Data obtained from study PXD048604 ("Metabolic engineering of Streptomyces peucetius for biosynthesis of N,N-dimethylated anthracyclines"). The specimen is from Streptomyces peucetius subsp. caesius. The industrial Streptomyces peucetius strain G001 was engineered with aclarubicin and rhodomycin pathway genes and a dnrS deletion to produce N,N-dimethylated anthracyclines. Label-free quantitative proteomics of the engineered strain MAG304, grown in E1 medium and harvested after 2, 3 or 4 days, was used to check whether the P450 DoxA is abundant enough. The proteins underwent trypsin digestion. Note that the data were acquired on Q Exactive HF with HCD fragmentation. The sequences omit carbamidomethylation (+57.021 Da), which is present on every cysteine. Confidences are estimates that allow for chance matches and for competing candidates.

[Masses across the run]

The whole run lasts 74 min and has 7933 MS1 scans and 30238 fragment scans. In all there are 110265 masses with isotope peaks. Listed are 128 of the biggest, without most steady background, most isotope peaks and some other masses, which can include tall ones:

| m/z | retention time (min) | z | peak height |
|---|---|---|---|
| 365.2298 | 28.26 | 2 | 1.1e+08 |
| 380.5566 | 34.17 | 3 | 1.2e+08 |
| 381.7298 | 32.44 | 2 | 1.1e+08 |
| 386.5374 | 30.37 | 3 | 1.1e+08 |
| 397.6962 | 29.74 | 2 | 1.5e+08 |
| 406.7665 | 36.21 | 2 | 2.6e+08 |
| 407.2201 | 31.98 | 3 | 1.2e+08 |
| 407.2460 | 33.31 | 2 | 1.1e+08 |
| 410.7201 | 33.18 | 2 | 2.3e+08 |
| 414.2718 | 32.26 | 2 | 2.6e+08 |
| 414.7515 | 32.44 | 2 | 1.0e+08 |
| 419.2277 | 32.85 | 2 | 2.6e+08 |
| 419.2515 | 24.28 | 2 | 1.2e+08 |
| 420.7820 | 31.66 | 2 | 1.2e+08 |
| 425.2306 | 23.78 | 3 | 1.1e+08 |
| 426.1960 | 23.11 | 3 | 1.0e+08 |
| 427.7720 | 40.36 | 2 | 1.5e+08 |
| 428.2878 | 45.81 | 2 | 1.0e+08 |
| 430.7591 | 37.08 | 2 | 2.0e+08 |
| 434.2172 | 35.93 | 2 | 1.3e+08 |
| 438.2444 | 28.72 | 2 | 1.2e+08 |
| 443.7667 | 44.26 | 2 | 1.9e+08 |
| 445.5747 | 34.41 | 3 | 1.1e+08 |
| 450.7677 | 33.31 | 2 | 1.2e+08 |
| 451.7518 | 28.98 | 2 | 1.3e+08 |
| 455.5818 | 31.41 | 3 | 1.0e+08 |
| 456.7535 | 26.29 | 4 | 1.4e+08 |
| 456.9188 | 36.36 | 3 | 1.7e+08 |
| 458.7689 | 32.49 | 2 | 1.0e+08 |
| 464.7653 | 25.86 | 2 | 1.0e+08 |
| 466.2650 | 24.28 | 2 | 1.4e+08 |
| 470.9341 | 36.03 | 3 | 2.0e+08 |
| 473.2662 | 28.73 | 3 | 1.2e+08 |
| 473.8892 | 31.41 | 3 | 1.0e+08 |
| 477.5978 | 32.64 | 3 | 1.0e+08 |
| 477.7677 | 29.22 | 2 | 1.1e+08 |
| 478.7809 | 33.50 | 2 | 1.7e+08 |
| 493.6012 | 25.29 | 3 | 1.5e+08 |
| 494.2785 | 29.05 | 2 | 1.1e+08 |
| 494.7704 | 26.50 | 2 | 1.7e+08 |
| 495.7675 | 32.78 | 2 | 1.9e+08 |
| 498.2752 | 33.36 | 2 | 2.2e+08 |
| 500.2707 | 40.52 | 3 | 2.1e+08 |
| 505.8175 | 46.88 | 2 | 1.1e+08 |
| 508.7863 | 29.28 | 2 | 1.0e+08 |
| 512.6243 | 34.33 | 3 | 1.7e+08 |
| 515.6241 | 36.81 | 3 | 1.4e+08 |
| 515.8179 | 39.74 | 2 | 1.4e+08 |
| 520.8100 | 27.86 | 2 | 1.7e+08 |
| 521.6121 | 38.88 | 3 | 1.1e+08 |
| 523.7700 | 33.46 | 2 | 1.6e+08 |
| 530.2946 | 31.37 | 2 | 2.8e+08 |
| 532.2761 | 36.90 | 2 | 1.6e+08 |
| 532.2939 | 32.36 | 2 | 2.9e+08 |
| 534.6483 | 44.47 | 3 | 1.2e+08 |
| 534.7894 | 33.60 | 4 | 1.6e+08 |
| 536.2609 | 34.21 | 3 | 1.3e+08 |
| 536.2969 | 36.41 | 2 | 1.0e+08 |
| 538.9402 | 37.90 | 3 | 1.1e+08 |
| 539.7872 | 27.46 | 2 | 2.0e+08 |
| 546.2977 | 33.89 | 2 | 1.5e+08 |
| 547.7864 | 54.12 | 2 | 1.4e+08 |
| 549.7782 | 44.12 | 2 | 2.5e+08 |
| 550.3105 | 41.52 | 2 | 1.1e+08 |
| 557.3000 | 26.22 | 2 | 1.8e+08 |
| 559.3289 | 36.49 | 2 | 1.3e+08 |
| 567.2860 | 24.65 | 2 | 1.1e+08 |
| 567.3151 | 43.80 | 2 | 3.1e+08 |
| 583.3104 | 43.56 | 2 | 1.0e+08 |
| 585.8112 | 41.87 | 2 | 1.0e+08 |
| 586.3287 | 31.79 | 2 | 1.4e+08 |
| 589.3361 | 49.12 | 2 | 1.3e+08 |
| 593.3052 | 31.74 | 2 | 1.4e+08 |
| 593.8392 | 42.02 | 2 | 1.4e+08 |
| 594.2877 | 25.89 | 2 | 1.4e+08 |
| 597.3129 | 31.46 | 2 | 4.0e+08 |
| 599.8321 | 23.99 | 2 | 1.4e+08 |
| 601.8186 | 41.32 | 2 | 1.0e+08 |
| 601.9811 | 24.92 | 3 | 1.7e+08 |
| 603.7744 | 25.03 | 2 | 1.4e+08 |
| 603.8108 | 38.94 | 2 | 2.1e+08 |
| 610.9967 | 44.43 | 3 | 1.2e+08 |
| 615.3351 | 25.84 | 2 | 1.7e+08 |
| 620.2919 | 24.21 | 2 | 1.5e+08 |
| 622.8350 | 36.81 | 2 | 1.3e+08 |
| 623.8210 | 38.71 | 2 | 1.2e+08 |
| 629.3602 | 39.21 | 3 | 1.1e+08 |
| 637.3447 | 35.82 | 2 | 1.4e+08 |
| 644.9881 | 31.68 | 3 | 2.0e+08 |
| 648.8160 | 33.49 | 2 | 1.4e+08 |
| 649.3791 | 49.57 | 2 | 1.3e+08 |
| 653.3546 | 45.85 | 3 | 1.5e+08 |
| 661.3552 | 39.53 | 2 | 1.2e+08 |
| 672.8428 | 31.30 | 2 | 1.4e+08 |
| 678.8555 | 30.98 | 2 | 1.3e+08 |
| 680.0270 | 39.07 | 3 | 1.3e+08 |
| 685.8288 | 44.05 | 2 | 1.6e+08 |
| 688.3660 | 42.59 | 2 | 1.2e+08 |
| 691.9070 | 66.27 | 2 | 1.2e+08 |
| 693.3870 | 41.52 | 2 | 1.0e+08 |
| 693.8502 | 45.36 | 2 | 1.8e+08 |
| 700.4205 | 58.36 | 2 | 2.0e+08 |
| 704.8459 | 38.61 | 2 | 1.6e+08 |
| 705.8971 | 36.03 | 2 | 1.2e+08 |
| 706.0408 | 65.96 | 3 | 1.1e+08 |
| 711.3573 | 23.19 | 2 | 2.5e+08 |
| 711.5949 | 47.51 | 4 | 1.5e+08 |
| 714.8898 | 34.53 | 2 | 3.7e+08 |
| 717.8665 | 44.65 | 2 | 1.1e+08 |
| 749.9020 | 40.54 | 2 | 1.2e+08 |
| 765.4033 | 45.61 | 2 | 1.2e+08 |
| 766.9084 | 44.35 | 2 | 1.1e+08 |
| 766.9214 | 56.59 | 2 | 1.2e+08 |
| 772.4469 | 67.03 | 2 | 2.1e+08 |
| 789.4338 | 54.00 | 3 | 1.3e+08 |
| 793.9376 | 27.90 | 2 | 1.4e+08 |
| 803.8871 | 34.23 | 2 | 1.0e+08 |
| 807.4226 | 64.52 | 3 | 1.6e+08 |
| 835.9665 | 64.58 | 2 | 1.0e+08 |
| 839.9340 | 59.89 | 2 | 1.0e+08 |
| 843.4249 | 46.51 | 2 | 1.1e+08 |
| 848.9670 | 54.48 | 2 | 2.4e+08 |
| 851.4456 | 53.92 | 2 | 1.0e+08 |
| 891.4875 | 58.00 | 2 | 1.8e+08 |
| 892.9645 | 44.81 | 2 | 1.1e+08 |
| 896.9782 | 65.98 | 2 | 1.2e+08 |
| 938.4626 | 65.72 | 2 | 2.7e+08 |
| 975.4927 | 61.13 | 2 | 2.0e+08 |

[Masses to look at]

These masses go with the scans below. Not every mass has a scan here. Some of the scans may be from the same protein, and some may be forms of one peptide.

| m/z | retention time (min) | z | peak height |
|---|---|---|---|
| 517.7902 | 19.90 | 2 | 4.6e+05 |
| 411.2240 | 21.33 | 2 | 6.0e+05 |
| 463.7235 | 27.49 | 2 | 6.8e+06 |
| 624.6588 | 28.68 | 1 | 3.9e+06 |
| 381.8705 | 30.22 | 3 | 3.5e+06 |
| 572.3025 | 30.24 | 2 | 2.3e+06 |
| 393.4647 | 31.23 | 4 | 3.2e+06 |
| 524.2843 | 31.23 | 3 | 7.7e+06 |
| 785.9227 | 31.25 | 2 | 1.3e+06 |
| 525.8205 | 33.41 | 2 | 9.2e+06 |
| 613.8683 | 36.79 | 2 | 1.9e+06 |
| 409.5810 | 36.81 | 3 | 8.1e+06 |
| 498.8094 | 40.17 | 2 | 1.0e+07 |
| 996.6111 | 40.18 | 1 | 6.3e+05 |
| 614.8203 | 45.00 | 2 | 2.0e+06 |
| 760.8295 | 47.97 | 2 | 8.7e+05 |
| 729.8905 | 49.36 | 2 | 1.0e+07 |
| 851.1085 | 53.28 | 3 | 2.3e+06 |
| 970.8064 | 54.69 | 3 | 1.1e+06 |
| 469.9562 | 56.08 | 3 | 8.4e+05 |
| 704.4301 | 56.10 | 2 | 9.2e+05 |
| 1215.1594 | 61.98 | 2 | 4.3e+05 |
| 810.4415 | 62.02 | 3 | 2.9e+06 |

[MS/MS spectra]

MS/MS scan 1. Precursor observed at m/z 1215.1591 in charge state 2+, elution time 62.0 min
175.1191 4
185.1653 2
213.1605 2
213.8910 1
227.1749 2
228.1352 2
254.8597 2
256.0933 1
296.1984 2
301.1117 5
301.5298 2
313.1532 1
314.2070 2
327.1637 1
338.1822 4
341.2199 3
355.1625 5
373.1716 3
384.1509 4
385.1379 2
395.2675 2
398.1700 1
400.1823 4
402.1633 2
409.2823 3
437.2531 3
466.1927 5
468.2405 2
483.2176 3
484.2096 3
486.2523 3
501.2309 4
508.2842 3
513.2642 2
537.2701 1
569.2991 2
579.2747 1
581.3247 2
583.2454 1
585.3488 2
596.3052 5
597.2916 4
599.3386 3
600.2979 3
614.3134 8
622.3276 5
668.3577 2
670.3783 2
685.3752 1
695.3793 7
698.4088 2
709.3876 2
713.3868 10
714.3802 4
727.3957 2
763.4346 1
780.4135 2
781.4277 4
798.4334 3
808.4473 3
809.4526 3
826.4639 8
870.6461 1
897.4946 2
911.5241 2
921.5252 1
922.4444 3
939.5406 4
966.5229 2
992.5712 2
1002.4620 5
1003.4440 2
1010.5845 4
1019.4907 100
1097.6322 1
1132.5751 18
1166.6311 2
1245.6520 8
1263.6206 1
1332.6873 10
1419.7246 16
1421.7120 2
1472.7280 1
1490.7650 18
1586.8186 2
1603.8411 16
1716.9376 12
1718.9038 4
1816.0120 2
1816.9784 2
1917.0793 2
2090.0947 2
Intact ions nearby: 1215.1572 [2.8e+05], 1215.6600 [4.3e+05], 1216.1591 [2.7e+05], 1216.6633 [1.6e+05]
Assigned peaks:
y9	1019.49
y10	1132.58
y14	1490.77
y15	1603.84
y13	1419.72
y16	1716.94
b7	713.39
y12	1332.69
y11	1245.65
b8	826.46
b6	614.31
b7-H2O	695.38
int(QGD)	301.11
y9-NH3	1002.46
y5	622.33
b6-H2O	596.31
y1	175.12
y2	338.18
b6-NH3	597.29
b10	1010.58
int(VQGD)	400.18
b9	939.54
y8	922.44
int(GDTV)	373.17
b8-NH3	809.45
b8-H2O	808.45
b3	341.22
y3	437.25
y4	508.28
b5	513.26
int(IL)	227.17
int(VQ)	228.14
int(TVI-H2O)	296.20
b2	213.16
int(TVI)	314.21
a2	185.17
b12-H2O	1166.63
b10-H2O	992.57
y15-NH3	1586.82
int(QGDT)	402.16
y18	1917.08
y17	1816.01
b9-H2O	921.53
y14-H2O	1472.73
int(PGNE)	398.17
int(PGNENA)	583.25
b11	1097.63
Proposed peptide: IVQGDTVILASSLIPGNENAVYR (99%)
Protein: Ribonuclease J (rnj, A0ABY6IG02)

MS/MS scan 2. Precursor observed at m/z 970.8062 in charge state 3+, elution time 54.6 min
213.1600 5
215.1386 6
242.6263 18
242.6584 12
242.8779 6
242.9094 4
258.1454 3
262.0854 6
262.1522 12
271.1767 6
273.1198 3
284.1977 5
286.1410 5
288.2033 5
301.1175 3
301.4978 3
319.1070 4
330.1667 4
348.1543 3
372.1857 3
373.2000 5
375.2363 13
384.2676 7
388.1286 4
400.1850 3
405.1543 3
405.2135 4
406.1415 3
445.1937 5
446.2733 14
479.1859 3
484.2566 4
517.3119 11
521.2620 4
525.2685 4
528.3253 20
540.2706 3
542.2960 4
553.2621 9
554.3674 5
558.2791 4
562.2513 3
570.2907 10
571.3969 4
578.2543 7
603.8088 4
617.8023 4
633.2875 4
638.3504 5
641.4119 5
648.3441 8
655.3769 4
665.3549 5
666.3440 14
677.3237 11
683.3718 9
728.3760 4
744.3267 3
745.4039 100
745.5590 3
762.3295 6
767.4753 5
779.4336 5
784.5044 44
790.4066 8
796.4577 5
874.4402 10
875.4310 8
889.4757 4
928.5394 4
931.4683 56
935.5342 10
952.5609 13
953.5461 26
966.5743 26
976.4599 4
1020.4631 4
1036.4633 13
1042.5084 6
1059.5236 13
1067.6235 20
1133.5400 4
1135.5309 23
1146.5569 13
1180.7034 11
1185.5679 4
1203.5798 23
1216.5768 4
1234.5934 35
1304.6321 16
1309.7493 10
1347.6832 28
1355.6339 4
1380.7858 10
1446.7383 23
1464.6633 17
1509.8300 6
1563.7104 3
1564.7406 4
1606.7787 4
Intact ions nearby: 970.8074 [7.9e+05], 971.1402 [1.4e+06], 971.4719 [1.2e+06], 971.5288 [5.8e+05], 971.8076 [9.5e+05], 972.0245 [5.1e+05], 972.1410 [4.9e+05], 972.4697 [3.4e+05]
Assigned peaks:
y7	745.40
y9	931.47
b11	1234.59
b12	1347.68
y12	1203.58
b10	1135.53
b13	1446.74
y14	1464.66
y13	1304.63
y4	446.27
y10	1059.52
b9	1036.46
y3	375.24
y11	1146.56
y2	262.15
y5	517.31
int(PDHEVV)	677.32
y8	874.44
y6	648.34
int(PDHEV)	578.25
b2	215.14
y10-NH3	1042.51
int(CT)	262.09
int(VL)	213.16
b4	445.19
y7^2+	373.20
b14	1606.78
int(CTG)	319.11
y12-H2O	1185.57
y7-NH3	728.38
b11^2+	617.80
b3	330.17
y10-H2O^2+	521.26
b11-H2O	1216.58
b5	558.28
int(PMAAL)	484.26
int(PDHE)	479.19
b5-H2O	540.27
int(GSQ)	273.12
int(CTGS)	406.14
y15	1563.71
Proposed peptide: TLDDLPDHEVVLVCTGSQGEPMAALSR (99%)
Protein: Ribonuclease J (rnj, A0ABY6IG02)

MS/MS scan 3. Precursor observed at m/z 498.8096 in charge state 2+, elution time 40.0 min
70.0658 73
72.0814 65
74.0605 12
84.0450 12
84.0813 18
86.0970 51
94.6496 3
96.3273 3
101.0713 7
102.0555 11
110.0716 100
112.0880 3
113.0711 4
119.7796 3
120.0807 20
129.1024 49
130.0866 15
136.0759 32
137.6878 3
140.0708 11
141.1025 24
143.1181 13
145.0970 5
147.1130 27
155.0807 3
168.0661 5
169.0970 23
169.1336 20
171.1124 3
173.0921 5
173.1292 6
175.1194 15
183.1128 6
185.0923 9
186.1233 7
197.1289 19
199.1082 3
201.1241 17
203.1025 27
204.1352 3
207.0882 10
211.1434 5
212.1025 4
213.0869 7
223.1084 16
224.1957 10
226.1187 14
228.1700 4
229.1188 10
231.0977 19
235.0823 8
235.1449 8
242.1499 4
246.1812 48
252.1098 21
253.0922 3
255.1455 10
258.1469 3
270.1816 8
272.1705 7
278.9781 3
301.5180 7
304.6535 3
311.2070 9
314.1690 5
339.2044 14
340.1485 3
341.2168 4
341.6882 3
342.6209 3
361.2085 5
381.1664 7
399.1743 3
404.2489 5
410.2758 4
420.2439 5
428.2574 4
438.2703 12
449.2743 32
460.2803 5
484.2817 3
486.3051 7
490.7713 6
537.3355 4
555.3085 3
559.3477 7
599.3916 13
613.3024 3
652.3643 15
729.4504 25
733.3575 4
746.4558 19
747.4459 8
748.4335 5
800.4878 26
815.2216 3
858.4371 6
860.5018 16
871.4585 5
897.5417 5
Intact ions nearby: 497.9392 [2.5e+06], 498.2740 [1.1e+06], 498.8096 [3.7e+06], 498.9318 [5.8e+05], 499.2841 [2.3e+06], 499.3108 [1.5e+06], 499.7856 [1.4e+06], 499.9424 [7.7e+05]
Assigned peaks:
imm(P)	70.07
imm(V)	72.08
imm(L/I)	86.10
y1-H2O	129.10
y2	246.18
y9^2+	449.27
y1	147.11
y8	800.49
y7	729.45
a2	169.13
b2	197.13
imm(K-NH3)	84.08
y1-NH3	130.09
int(PAGL)	339.20
int(PAG)	226.12
b5	438.27
int(GLV)	270.18
y5	559.35
y3	361.21
y4	460.28
int(VVD)	314.17
y9	897.54
int(AGL)	242.15
y2-H2O	228.17
a5	410.28
b6	537.34
int(AGLV)	341.22
Proposed peptide: VPAGLVVDVK (99%)
Protein: Ribonuclease J (rnj, A0ABY6IG02)
Likely also present: HNFLTLPR (2+, m/z 499.28): y1 175.12, b2 252.11, y2 272.17, y4 486.31, y5 599.39, y6 746.46, y7 860.50

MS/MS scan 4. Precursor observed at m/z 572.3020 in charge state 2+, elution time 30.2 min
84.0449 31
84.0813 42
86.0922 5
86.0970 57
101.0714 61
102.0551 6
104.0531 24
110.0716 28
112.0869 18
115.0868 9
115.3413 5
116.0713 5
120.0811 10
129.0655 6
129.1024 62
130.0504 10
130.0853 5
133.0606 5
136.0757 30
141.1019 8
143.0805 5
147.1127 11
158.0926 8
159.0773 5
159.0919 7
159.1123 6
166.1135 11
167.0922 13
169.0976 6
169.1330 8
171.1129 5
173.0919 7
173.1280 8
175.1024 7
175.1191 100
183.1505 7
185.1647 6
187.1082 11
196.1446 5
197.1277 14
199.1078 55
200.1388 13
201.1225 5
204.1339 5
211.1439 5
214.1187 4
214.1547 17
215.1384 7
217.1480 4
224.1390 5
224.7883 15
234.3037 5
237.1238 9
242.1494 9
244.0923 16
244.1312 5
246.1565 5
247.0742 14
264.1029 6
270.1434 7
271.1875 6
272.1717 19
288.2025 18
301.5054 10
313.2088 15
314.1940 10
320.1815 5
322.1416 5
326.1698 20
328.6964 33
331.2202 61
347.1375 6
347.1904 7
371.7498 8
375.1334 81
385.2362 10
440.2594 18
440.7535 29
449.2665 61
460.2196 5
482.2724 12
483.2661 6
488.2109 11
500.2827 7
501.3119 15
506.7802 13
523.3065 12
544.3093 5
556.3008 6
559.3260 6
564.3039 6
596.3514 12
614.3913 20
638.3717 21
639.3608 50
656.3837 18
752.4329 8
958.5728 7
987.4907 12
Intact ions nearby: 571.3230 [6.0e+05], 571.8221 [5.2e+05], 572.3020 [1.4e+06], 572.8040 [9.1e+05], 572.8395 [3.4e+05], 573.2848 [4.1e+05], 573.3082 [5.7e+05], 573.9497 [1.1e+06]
Assigned peaks:
y1	175.12
b3	375.13
y2	331.22
y7^2+	449.27
imm(Q)	101.07
imm(L/I)	86.10
y5-NH3	639.36
y5^2+	328.70
imm(Q-NH3)	84.04
y7-NH3^2+	440.75
imm(M)	104.05
y5-H2O	638.37
int(PLD)	326.17
y7-H2O^2+	440.26
y5	656.38
imm(R-NH3)	112.09
int(QL-CO)	214.15
int(DQ)	244.09
y2-H2O	313.21
b2	247.07
y8^2+	506.78
int(PLDR)	482.27
y2-NH3	314.19
y6^2+	385.24
int(QL)	242.15
y1-NH3	158.09
int(LP-CO)	183.15
a3	347.14
y4	559.33
int(LP)	211.14
y5-NH3^2+	320.18
Proposed peptide: MDQLPLDRR (99%)
Protein: Ribonuclease J (rnj, A0ABY6IG02)

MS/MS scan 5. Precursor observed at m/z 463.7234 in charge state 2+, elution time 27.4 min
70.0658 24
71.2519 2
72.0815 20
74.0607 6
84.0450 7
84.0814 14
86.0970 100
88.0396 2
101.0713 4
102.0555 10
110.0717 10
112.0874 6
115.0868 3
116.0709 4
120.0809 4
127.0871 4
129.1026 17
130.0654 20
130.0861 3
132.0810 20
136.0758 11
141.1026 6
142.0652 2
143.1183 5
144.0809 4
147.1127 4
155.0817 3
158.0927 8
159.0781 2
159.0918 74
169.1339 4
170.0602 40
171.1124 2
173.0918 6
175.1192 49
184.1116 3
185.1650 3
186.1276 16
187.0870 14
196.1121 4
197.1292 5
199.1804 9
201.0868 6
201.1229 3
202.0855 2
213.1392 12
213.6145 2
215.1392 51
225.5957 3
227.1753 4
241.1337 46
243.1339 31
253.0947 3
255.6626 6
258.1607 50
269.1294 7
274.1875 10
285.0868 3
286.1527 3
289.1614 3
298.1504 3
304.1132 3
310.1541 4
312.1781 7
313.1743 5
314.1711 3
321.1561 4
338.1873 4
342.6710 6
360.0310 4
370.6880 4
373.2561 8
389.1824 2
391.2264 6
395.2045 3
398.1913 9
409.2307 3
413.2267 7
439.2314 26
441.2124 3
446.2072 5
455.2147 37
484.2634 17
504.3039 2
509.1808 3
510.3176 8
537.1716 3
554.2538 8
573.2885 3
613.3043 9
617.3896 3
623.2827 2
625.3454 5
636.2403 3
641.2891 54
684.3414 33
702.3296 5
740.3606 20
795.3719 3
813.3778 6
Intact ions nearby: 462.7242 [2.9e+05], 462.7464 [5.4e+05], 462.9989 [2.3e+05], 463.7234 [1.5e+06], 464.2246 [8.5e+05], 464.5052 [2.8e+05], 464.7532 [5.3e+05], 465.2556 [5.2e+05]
Assigned peaks:
imm(W)	159.09
y5	641.29
a2	258.16
y1	175.12
precursor-NH3^2+	455.21
y3	439.23
imm(V)	72.08
y6	740.36
imm(Y)	136.08
y1-NH3	158.09
y4	554.25
imm(R-NH3)	112.09
imm(T)	74.06
y2-NH3	321.16
y2	338.19
y6^2+	370.69
int(SDT)	304.11
b2	286.15
imm(D)	88.04
y5-H2O	623.28
Proposed peptide: WVSDTYR (99%)
Protein: Ribonuclease J (rnj, A0ABY6IG02)

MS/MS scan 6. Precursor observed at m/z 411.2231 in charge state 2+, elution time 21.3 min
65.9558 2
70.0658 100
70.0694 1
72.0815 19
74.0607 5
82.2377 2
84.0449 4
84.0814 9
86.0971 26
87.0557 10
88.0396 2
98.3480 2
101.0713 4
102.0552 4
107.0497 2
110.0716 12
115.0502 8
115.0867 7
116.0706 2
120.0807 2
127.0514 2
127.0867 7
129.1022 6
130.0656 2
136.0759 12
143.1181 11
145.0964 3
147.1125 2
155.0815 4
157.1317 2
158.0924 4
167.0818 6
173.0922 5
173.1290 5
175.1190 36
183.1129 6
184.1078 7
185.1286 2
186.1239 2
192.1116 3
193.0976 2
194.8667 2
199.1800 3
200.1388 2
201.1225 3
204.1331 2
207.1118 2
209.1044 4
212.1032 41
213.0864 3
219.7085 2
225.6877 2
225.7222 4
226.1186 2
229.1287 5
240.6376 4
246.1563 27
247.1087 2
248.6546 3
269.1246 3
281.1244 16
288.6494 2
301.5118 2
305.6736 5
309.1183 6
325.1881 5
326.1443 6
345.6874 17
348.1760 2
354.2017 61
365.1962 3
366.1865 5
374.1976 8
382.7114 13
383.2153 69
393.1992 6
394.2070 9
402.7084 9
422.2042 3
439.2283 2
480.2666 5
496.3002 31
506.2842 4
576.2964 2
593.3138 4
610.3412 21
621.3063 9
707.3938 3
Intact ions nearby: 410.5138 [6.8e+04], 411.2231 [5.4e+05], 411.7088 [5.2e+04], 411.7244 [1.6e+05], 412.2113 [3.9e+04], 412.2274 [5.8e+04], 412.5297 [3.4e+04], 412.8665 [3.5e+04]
Assigned peaks:
imm(P)	70.07
y3	383.22
y6^2+	354.20
b3	212.10
y1	175.12
y4	496.30
y2	246.16
imm(L/I)	86.10
y5	610.34
y6-NH3^2+	345.69
y7^2+	382.71
imm(H)	110.07
a2	87.06
precursor-NH3^2+	402.71
b2	115.05
y7-NH3^2+	374.20
a3	184.11
int(GP-CO)	127.09
b4-NH3	309.12
b4	326.14
y3-NH3	366.19
int(PNI)	325.19
y2-NH3	229.13
y5^2+	305.67
y1-NH3	158.09
y5-NH3	593.31
int(GP)	155.08
int(HA)	209.10
int(NIH)	365.20
b5-NH3	422.20
y4^2+	248.65
int(GPN)	269.12
y6	707.39
b6	576.30
b5	439.23
b6^2+	288.65
Proposed peptide: GGPNIHAR (99%)
Protein: Ribonuclease J (rnj, A0ABY6IG02)

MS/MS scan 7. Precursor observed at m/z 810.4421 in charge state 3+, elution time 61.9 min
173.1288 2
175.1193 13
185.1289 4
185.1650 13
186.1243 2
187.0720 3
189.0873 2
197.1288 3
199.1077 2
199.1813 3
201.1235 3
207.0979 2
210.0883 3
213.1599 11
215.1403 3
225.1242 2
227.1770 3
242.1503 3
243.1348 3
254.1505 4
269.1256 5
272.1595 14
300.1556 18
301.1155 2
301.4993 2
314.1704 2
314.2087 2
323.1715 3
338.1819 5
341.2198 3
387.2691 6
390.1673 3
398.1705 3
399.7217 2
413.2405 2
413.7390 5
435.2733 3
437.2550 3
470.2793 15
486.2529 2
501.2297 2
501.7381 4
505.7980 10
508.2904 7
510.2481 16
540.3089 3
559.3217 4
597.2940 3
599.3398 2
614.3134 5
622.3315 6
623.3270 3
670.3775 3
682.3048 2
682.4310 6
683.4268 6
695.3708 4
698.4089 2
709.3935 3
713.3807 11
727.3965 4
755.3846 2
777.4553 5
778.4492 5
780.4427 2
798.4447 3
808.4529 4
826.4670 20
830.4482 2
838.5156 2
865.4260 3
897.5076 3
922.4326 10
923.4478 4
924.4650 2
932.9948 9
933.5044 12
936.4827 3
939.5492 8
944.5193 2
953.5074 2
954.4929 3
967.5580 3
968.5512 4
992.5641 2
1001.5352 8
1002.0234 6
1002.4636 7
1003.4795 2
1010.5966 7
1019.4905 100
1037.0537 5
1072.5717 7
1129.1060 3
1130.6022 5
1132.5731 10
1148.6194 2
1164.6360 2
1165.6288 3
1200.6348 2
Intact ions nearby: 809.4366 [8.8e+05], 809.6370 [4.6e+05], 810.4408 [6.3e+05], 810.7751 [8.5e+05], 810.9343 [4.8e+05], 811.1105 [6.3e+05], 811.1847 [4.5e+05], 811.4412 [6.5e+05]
Same neutral mass as scan 1, at another charge and at about the same time. The peaks in common include that scan's y1, y2, y3, y4, y5, y8, y9 and y10.
Assigned peaks:
y9	1019.49
b8	826.47
y9^2+	510.25
int(LAS)	272.16
a2	185.17
y1	175.12
b2	213.16
b7	713.38
y10	1132.57
y8	922.43
b9	939.55
y4	508.29
y9-NH3	1002.46
b10	1010.60
y5	622.33
y2	338.18
int(PGN)	269.13
b6	614.31
int(LA)	185.13
b7-H2O	695.37
int(LAS-H2O)	254.15
b8-H2O	808.45
y9-NH3^2+	501.74
y11^2+	623.33
y3	437.26
int(TV)	201.12
b3	341.22
y7	865.43
b6-NH3	597.29
int(IL-CO)	199.18
int(IL)	227.18
int(TVI)	314.21
int(QGD)	301.12
int(TV-CO)	173.13
Proposed peptide: IVQGDTVILASSLIPGNENAVYR (99%)
Protein: Ribonuclease J (rnj, A0ABY6IG02)

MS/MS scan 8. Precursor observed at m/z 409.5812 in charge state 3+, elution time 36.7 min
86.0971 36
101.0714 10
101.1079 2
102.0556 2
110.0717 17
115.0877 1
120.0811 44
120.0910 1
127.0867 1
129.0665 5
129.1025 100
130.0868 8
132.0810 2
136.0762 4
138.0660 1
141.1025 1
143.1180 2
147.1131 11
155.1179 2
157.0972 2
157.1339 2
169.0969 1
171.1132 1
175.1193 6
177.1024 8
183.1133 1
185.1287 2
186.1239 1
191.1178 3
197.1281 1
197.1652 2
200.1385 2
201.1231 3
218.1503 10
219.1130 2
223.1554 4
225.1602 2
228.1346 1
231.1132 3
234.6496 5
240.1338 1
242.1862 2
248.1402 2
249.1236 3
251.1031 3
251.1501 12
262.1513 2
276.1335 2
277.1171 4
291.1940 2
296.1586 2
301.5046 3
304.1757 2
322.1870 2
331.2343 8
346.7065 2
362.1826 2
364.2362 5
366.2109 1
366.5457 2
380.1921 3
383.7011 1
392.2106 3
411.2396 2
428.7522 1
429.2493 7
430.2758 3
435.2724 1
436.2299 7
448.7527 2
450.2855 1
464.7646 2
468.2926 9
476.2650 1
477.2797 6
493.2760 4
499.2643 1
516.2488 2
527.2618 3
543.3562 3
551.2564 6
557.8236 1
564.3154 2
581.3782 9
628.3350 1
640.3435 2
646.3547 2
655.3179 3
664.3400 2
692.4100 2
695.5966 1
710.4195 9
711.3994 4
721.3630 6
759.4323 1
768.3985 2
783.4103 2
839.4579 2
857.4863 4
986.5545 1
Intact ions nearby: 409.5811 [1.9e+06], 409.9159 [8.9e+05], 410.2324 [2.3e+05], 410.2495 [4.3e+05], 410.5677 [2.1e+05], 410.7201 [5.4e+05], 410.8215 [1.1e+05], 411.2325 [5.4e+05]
Assigned peaks:
y1-H2O	129.10
imm(F)	120.08
imm(L/I)	86.10
imm(H)	110.07
int(LH)	251.15
y1	147.11
int(GA-CO)	101.07
y2	218.15
y5	581.38
y4	468.29
y6	710.42
y1-NH3	130.09
y3	331.23
y7^2+	429.25
y4^2+	234.65
int(GA)	129.07
int(LHL)	364.24
int(FE)	277.12
y7	857.49
y9^2+	493.28
int(LH-CO)	223.16
int(FE-CO)	249.12
y2-NH3	201.12
int(ELH)	380.19
int(AF-CO)	191.12
int(FELH)	527.26
b6	646.35
int(LA-CO)	157.13
b2	242.19
imm(E)	102.06
int(HLA)	322.19
y6-H2O	692.41
int(GAF)	276.13
imm(K)	101.11
y2-H2O	200.14
int(AF)	219.11
y5^2+	291.19
int(ELH-H2O)	362.18
b2-NH3	225.16
y6-H2O^2+	346.71
b8^2+	448.75
int(LA)	185.13
y8^2+	464.76
y4-H2O	450.29
int(LHLA)	435.27
b7	759.43
b3-H2O^2+	141.10
int(KG)	186.12
Proposed peptide: LKGAFELHLAK (99%)

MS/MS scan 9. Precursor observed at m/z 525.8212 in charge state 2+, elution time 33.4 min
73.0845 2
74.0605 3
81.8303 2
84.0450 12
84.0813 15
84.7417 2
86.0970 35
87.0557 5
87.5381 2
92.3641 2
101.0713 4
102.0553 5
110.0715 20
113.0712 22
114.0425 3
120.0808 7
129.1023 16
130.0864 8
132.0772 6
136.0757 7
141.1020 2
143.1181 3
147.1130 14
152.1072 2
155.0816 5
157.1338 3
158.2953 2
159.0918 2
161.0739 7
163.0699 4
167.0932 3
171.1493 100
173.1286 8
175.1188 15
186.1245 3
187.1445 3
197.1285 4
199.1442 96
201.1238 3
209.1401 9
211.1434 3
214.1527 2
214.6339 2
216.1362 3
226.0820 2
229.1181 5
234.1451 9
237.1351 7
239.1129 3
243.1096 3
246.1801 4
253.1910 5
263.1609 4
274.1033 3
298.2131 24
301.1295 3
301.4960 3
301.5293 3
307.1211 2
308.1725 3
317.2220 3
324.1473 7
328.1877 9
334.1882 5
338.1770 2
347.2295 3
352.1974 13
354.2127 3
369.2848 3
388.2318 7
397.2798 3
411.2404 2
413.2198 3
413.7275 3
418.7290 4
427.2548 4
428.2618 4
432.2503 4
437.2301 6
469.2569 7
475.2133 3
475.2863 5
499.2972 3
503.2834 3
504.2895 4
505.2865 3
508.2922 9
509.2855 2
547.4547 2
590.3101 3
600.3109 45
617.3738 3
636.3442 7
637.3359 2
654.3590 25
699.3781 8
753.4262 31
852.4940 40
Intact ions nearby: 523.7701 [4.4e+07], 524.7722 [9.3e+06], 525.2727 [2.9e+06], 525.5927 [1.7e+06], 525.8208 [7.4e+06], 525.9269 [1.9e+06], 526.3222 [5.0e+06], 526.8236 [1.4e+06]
Assigned peaks:
a2	171.15
b2	199.14
y8	852.49
y7	753.43
y6	654.36
b3	298.21
y1	175.12
imm(E-H2O)	84.05
int(VVE)	328.19
y5-NH3	508.29
y6-H2O	636.34
int(VE)	229.12
imm(E)	102.06
int(PG)	155.08
y4	428.26
y5^2+	263.16
int(VVVE)	427.25
int(PV)	197.13
int(VE-CO)	201.12
a4	369.28
y3-NH3	354.21
b4	397.28
y6-NH3	637.34
Proposed peptide: VVVVEPGPVR (99%)

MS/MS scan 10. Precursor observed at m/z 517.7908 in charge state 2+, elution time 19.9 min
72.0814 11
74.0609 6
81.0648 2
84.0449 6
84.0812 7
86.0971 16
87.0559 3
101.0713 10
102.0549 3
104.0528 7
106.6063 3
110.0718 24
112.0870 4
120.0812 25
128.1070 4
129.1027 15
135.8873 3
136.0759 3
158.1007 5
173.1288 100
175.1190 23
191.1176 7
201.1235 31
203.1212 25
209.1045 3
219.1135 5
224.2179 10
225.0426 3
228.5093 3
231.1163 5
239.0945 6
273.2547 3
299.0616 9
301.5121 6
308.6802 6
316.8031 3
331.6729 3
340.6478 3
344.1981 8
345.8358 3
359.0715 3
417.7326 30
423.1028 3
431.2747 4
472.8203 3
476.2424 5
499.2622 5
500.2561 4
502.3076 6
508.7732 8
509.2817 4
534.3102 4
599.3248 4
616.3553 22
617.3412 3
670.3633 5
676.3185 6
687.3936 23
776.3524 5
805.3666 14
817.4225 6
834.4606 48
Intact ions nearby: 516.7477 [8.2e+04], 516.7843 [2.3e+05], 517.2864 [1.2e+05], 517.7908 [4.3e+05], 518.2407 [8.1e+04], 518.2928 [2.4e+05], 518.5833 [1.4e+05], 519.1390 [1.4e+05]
Assigned peaks:
a2	173.13
y7	834.46
b2	201.12
y7^2+	417.73
imm(F)	120.08
y1	175.12
y6	687.39
y5	616.36
imm(V)	72.08
imm(Q)	101.07
y6^2+	344.20
int(FA-CO)	191.12
imm(K-NH3)	84.08
a1	74.06
y5^2+	308.68
imm(Q-NH3)	84.04
y7-NH3	817.42
y4	502.31
int(FA)	219.11
y6-NH3	670.36
imm(R-NH3)	112.09
y3	431.27
precursor-NH3^2+	509.28
y5-NH3	599.32
imm(N)	87.06
Proposed peptide: TVFANAQKR (99%)
Protein: Ribonuclease J (rnj, A0ABY6IG02)

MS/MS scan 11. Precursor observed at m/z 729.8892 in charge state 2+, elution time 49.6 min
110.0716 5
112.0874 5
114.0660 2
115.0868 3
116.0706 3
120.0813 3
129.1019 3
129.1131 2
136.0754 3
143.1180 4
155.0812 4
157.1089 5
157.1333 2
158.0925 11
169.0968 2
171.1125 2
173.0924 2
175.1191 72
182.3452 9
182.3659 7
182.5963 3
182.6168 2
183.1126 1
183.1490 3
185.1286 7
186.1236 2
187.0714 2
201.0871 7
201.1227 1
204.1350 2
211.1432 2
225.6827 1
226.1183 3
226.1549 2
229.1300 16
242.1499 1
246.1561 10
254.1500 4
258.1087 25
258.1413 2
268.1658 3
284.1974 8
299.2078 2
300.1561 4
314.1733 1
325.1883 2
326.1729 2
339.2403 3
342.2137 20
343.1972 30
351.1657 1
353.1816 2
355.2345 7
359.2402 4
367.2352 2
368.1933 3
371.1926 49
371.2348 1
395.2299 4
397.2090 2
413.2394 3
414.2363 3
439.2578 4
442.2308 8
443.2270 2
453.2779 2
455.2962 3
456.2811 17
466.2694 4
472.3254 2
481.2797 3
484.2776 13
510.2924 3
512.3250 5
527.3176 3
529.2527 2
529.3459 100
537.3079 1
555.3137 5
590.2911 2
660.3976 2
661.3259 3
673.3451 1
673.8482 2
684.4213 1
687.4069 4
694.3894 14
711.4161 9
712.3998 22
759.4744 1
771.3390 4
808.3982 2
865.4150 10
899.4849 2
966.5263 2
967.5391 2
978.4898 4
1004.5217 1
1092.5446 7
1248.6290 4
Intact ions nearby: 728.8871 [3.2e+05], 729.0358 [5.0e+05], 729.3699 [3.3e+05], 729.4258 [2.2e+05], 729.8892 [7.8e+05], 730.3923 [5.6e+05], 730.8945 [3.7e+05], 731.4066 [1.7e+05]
Assigned peaks:
y1	175.12
y1-NH3	158.09
y8	865.42
y10	1092.54
y1-H2O	157.11
imm(R-NH3)	112.09
y9	978.49
y12	1248.63
imm(F)	120.08
b3	268.17
a4	339.24
y6	661.33
b5	481.28
a2	183.15
b4	367.24
y7	808.40
b2	211.14
imm(R)	129.11
y5	590.29
y13^2+	673.35
Proposed peptide: LPGVNLGFAAQTDR (99%)

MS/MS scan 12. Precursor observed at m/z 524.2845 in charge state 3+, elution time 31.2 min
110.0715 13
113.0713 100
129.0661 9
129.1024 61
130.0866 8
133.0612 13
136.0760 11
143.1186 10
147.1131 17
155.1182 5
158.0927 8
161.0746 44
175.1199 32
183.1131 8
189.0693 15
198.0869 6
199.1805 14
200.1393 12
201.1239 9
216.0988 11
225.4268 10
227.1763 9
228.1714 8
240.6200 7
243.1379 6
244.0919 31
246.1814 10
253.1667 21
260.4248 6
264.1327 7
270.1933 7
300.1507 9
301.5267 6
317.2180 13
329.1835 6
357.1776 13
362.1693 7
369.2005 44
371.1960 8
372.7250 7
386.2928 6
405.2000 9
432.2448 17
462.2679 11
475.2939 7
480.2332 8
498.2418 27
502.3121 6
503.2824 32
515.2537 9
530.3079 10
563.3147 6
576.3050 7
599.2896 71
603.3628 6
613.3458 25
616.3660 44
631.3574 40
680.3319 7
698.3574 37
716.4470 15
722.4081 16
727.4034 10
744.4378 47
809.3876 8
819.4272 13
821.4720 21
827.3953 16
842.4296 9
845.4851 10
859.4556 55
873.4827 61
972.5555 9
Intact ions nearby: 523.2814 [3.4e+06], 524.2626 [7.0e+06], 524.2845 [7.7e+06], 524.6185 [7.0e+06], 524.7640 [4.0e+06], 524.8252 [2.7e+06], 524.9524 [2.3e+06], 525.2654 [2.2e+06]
Assigned peaks:
y5	599.29
b7	873.48
b6	744.44
y3	369.20
b5	631.36
y6	698.36
y1	175.12
y4	498.24
b5-H2O	613.35
b2-NH3	253.17
y7	827.40
a6	716.45
imm(H)	110.07
imm(Y)	136.08
b4	530.31
b6-NH3	727.40
a7	845.49
int(VT)	201.12
b8	972.56
y5^2+	300.15
y7-H2O^2+	405.20
y7-H2O	809.39
int(VT-H2O)	183.11
y1-NH3	158.09
y4-H2O	480.23
b2	270.19
b6^2+	372.73
int(PYT)	362.17
y4-H2O^2+	240.62
a5	603.36
a4	502.31
Proposed peptide: IRPYTLEVTEGHR (99%)
Protein: Ribonuclease J (rnj, A0ABY6IG02)

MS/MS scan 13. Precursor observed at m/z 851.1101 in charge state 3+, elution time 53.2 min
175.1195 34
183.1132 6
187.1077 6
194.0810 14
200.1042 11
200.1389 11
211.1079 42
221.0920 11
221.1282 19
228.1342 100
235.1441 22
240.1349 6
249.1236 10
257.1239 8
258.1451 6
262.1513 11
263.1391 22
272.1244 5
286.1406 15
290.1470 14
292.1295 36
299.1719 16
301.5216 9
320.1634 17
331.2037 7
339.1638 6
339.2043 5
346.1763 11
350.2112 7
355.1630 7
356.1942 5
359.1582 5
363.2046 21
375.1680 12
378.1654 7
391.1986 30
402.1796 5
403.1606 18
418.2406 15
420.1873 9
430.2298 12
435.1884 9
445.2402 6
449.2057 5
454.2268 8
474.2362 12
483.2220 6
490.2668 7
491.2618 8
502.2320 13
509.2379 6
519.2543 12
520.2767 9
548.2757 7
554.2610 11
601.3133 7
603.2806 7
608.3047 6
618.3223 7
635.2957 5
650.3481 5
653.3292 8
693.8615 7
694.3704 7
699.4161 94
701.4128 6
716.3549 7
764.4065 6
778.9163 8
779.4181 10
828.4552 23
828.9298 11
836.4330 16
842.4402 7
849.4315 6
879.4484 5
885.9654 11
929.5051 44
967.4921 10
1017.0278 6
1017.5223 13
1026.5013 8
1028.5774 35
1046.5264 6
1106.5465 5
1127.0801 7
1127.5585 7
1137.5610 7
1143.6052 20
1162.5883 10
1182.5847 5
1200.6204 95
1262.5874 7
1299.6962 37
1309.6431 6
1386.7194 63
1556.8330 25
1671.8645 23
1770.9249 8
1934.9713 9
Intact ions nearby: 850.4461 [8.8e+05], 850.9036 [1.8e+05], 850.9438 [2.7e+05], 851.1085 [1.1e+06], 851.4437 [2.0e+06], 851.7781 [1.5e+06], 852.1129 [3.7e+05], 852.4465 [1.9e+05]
Assigned peaks:
b2	228.13
y11	1200.62
y6	699.42
y13	1386.72
y8	929.51
b2-NH3	211.11
y12	1299.70
int(AGY)	292.13
y9	1028.58
y1	175.12
int(AGYV)	391.20
y15	1556.83
y16	1671.86
y7	828.46
int(YV)	263.14
int(YV-CO)	235.14
y10	1143.61
int(GYV)	320.16
b3	299.17
y16^2+	836.43
y3	418.24
int(DGL)	286.14
y2	290.15
b5-NH3	502.23
y19^2+ M+1	1017.52
b5	519.25
int(QA)	200.10
int(GY)	221.09
a2	200.14
y17^2+	885.97
y18^2+	967.49
y15^2+ M+1	779.42
y22^2+	1162.59
int(QAGY)	420.19
int(YVDG)	435.19
y17	1770.92
int(QAG)	257.12
y15^2+	778.92
a5	491.26
y13^2+	693.86
int(YVD)	378.17
b6	618.32
y21^2+	1127.08
y6^2+	350.21
int(GLS-H2O)	240.13
b4-NH3	339.16
int(GYVY)	483.22
int(SV)	187.11
y19^2+	1017.03
int(GLS)	258.15
b4	356.19
y12^2+	650.35
int(VDG)	272.12
int(SVGD)	359.16
Proposed peptide: VQAGYVYVDGLSVGDVTEPALKDR (99%)
Protein: Ribonuclease J (rnj, A0ABY6IG02)

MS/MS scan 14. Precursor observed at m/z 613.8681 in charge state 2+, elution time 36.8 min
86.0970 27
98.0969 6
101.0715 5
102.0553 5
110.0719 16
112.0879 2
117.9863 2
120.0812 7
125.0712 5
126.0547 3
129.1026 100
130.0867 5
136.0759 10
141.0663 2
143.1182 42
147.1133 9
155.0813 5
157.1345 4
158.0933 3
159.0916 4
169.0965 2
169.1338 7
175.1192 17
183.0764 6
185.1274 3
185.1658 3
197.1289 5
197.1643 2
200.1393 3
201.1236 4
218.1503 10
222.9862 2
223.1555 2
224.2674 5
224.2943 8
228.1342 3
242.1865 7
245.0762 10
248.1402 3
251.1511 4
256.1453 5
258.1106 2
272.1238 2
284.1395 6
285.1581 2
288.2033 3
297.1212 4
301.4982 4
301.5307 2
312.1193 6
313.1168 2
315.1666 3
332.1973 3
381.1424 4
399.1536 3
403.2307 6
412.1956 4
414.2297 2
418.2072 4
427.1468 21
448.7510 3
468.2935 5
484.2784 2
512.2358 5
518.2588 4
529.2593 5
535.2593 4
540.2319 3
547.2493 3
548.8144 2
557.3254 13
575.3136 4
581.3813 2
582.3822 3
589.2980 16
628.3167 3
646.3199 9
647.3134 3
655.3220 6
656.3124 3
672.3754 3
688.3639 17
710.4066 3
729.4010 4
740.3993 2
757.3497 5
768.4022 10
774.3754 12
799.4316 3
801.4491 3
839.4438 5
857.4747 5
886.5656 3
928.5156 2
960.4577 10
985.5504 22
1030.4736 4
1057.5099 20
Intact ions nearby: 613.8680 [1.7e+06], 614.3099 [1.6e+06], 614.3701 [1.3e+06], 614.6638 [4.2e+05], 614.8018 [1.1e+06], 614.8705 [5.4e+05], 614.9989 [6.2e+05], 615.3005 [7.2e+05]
Same neutral mass as scan 8, in a different charge state and at about the same time. Shared peaks include that scan's b2, b8^2+, y1, y2, y4, y5 and y7.
Assigned peaks:
y1-H2O	129.10
imm(L/I)	86.10
y9	985.55
imm(H)	110.07
y10^2+	557.33
y2	218.15
y1	147.11
imm(F)	120.08
b2	242.19
y4	468.29
y7	857.47
imm(E)	102.06
y1-NH3	130.09
y2-NH3	201.12
y2-H2O	200.14
b8^2+	448.75
b6-NH3^2+	315.17
y9-H2O^2+	484.28
y5	581.38
y10-NH3^2+	548.81
y8	928.52
Proposed peptide: LKGAFELHLAK (99%)

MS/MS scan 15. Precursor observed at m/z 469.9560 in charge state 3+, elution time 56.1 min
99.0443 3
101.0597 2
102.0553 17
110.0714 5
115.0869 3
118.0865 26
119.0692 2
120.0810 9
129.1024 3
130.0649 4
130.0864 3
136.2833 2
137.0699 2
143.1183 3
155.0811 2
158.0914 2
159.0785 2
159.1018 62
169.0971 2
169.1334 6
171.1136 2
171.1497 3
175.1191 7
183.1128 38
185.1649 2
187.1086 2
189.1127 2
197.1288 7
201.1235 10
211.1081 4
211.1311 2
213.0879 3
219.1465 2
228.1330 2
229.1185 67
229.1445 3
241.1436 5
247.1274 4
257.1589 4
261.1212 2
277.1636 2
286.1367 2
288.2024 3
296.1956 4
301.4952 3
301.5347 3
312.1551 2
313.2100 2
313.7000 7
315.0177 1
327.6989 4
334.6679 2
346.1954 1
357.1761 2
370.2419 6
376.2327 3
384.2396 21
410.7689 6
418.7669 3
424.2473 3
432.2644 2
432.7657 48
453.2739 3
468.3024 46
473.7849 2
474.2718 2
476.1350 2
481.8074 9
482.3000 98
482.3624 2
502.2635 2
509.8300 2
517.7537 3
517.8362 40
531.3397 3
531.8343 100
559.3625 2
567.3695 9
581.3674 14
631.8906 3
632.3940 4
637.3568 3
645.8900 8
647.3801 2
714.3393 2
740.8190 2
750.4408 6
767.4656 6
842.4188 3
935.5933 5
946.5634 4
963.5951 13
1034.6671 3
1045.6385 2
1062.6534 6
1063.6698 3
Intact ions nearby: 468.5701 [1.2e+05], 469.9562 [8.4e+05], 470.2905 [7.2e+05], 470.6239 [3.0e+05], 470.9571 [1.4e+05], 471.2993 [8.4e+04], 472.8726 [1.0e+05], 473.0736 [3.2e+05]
Assigned peaks:
b9^2+	531.83
b8^2+	482.30
y2-H2O	229.12
b7^2+	432.77
y1	118.09
b6^2+	384.24
imm(E)	102.06
b10^2+	581.37
b8	963.60
b11^2+	645.89
int(PV)	197.13
b6-NH3	750.44
b9	1062.65
int(PV-CO)	169.13
b6	767.47
a8	935.59
b5^2+	327.70
b8-NH3	946.56
y2	247.13
int(PVV)	296.20
b5-NH3	637.36
a9	1034.67
b9-NH3	1045.64
b8-NH3^2+	473.78
b2	313.21
y3	346.20
Proposed peptide: RRPMILPVVVEV (99%)
Protein: Ribonuclease J (rnj, A0ABY6IG02)

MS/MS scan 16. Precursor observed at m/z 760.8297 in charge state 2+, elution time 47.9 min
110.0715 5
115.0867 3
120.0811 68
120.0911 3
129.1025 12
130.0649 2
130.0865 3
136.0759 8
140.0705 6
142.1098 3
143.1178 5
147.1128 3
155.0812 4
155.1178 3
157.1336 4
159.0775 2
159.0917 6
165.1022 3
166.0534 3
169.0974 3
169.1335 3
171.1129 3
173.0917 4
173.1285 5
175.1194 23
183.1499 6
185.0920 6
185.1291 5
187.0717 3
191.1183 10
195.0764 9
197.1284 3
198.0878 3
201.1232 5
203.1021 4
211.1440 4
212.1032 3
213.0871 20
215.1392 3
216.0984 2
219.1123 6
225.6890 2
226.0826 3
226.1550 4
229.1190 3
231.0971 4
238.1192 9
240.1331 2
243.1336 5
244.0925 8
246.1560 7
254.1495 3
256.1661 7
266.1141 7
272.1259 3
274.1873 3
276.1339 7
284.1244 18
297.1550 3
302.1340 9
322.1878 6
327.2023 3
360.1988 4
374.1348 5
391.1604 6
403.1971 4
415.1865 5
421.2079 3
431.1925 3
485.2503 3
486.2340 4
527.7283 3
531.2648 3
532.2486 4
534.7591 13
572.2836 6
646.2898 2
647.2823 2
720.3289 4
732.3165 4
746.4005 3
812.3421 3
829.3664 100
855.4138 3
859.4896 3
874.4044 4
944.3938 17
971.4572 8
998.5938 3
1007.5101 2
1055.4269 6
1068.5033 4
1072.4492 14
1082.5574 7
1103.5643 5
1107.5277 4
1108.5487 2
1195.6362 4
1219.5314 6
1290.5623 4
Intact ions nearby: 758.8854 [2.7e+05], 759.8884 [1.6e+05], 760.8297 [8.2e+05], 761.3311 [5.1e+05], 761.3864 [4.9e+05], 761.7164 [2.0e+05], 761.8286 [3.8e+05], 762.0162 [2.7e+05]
Assigned peaks:
y6	829.37
imm(F)	120.08
y1	175.12
b2-H2O	213.09
b3-H2O	284.12
y7	944.39
y8	1072.45
int(AF-CO)	191.12
b3	302.13
imm(Y)	136.08
int(QD)	244.09
int(FQ)	276.13
y9	1219.53
y8-NH3	1055.43
int(FQD)	391.16
y2	322.19
y4	572.28
int(AF)	219.11
y6^2+	415.19
b2	231.10
y10	1290.56
a2	203.10
int(TA)	173.09
y5	732.32
int(TA-H2O)	155.08
b4-H2O	431.19
y6-NH3	812.34
y3	485.25
y8-H2O^2+	527.73
int(QD-CO)	216.10
Proposed peptide: ETAFQDPCSYFR (99%)

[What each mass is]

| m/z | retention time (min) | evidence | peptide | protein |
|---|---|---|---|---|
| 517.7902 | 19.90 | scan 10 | TVFANAQKR | rnj |
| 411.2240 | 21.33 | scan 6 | GGPNIHAR | rnj |
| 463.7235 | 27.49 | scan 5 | WVSDTYR | rnj |
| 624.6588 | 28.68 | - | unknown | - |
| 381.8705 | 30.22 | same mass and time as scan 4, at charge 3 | MDQLPLDRR | rnj |
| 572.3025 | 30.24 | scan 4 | MDQLPLDRR | rnj |
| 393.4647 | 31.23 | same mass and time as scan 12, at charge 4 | IRPYTLEVTEGHR | rnj |
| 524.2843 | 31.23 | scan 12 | IRPYTLEVTEGHR | rnj |
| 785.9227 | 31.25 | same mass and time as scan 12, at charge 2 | IRPYTLEVTEGHR | rnj |
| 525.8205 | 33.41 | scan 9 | VVVVEPGPVR | - |
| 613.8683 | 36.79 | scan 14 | LKGAFELHLAK | - |
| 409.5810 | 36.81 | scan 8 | LKGAFELHLAK | - |
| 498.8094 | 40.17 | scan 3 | VPAGLVVDVK | rnj |
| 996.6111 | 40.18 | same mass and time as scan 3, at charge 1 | VPAGLVVDVK | rnj |
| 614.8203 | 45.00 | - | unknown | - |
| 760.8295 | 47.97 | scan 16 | ETAFQDPCSYFR | - |
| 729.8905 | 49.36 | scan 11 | LPGVNLGFAAQTDR | - |
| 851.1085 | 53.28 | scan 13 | VQAGYVYVDGLSVGDVTEPALKDR | rnj |
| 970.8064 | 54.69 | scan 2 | TLDDLPDHEVVLVCTGSQGEPMAALSR | rnj |
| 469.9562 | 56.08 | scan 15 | RRPMILPVVVEV | rnj |
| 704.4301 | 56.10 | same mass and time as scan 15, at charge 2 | RRPMILPVVVEV | rnj |
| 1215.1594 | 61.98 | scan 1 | IVQGDTVILASSLIPGNENAVYR | rnj |
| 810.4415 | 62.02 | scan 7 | IVQGDTVILASSLIPGNENAVYR | rnj |

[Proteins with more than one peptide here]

- Scans 1, 2, 3, 4, 5, 6, 7, 10, 12, 13 and 15: 10 peptides of Ribonuclease J (rnj, A0ABY6IG02). These scans cover residues 124-136, 176-184, 227-235, 284-320, 330-352, 444-467, 491-498 and 543-561 of its 561 residues.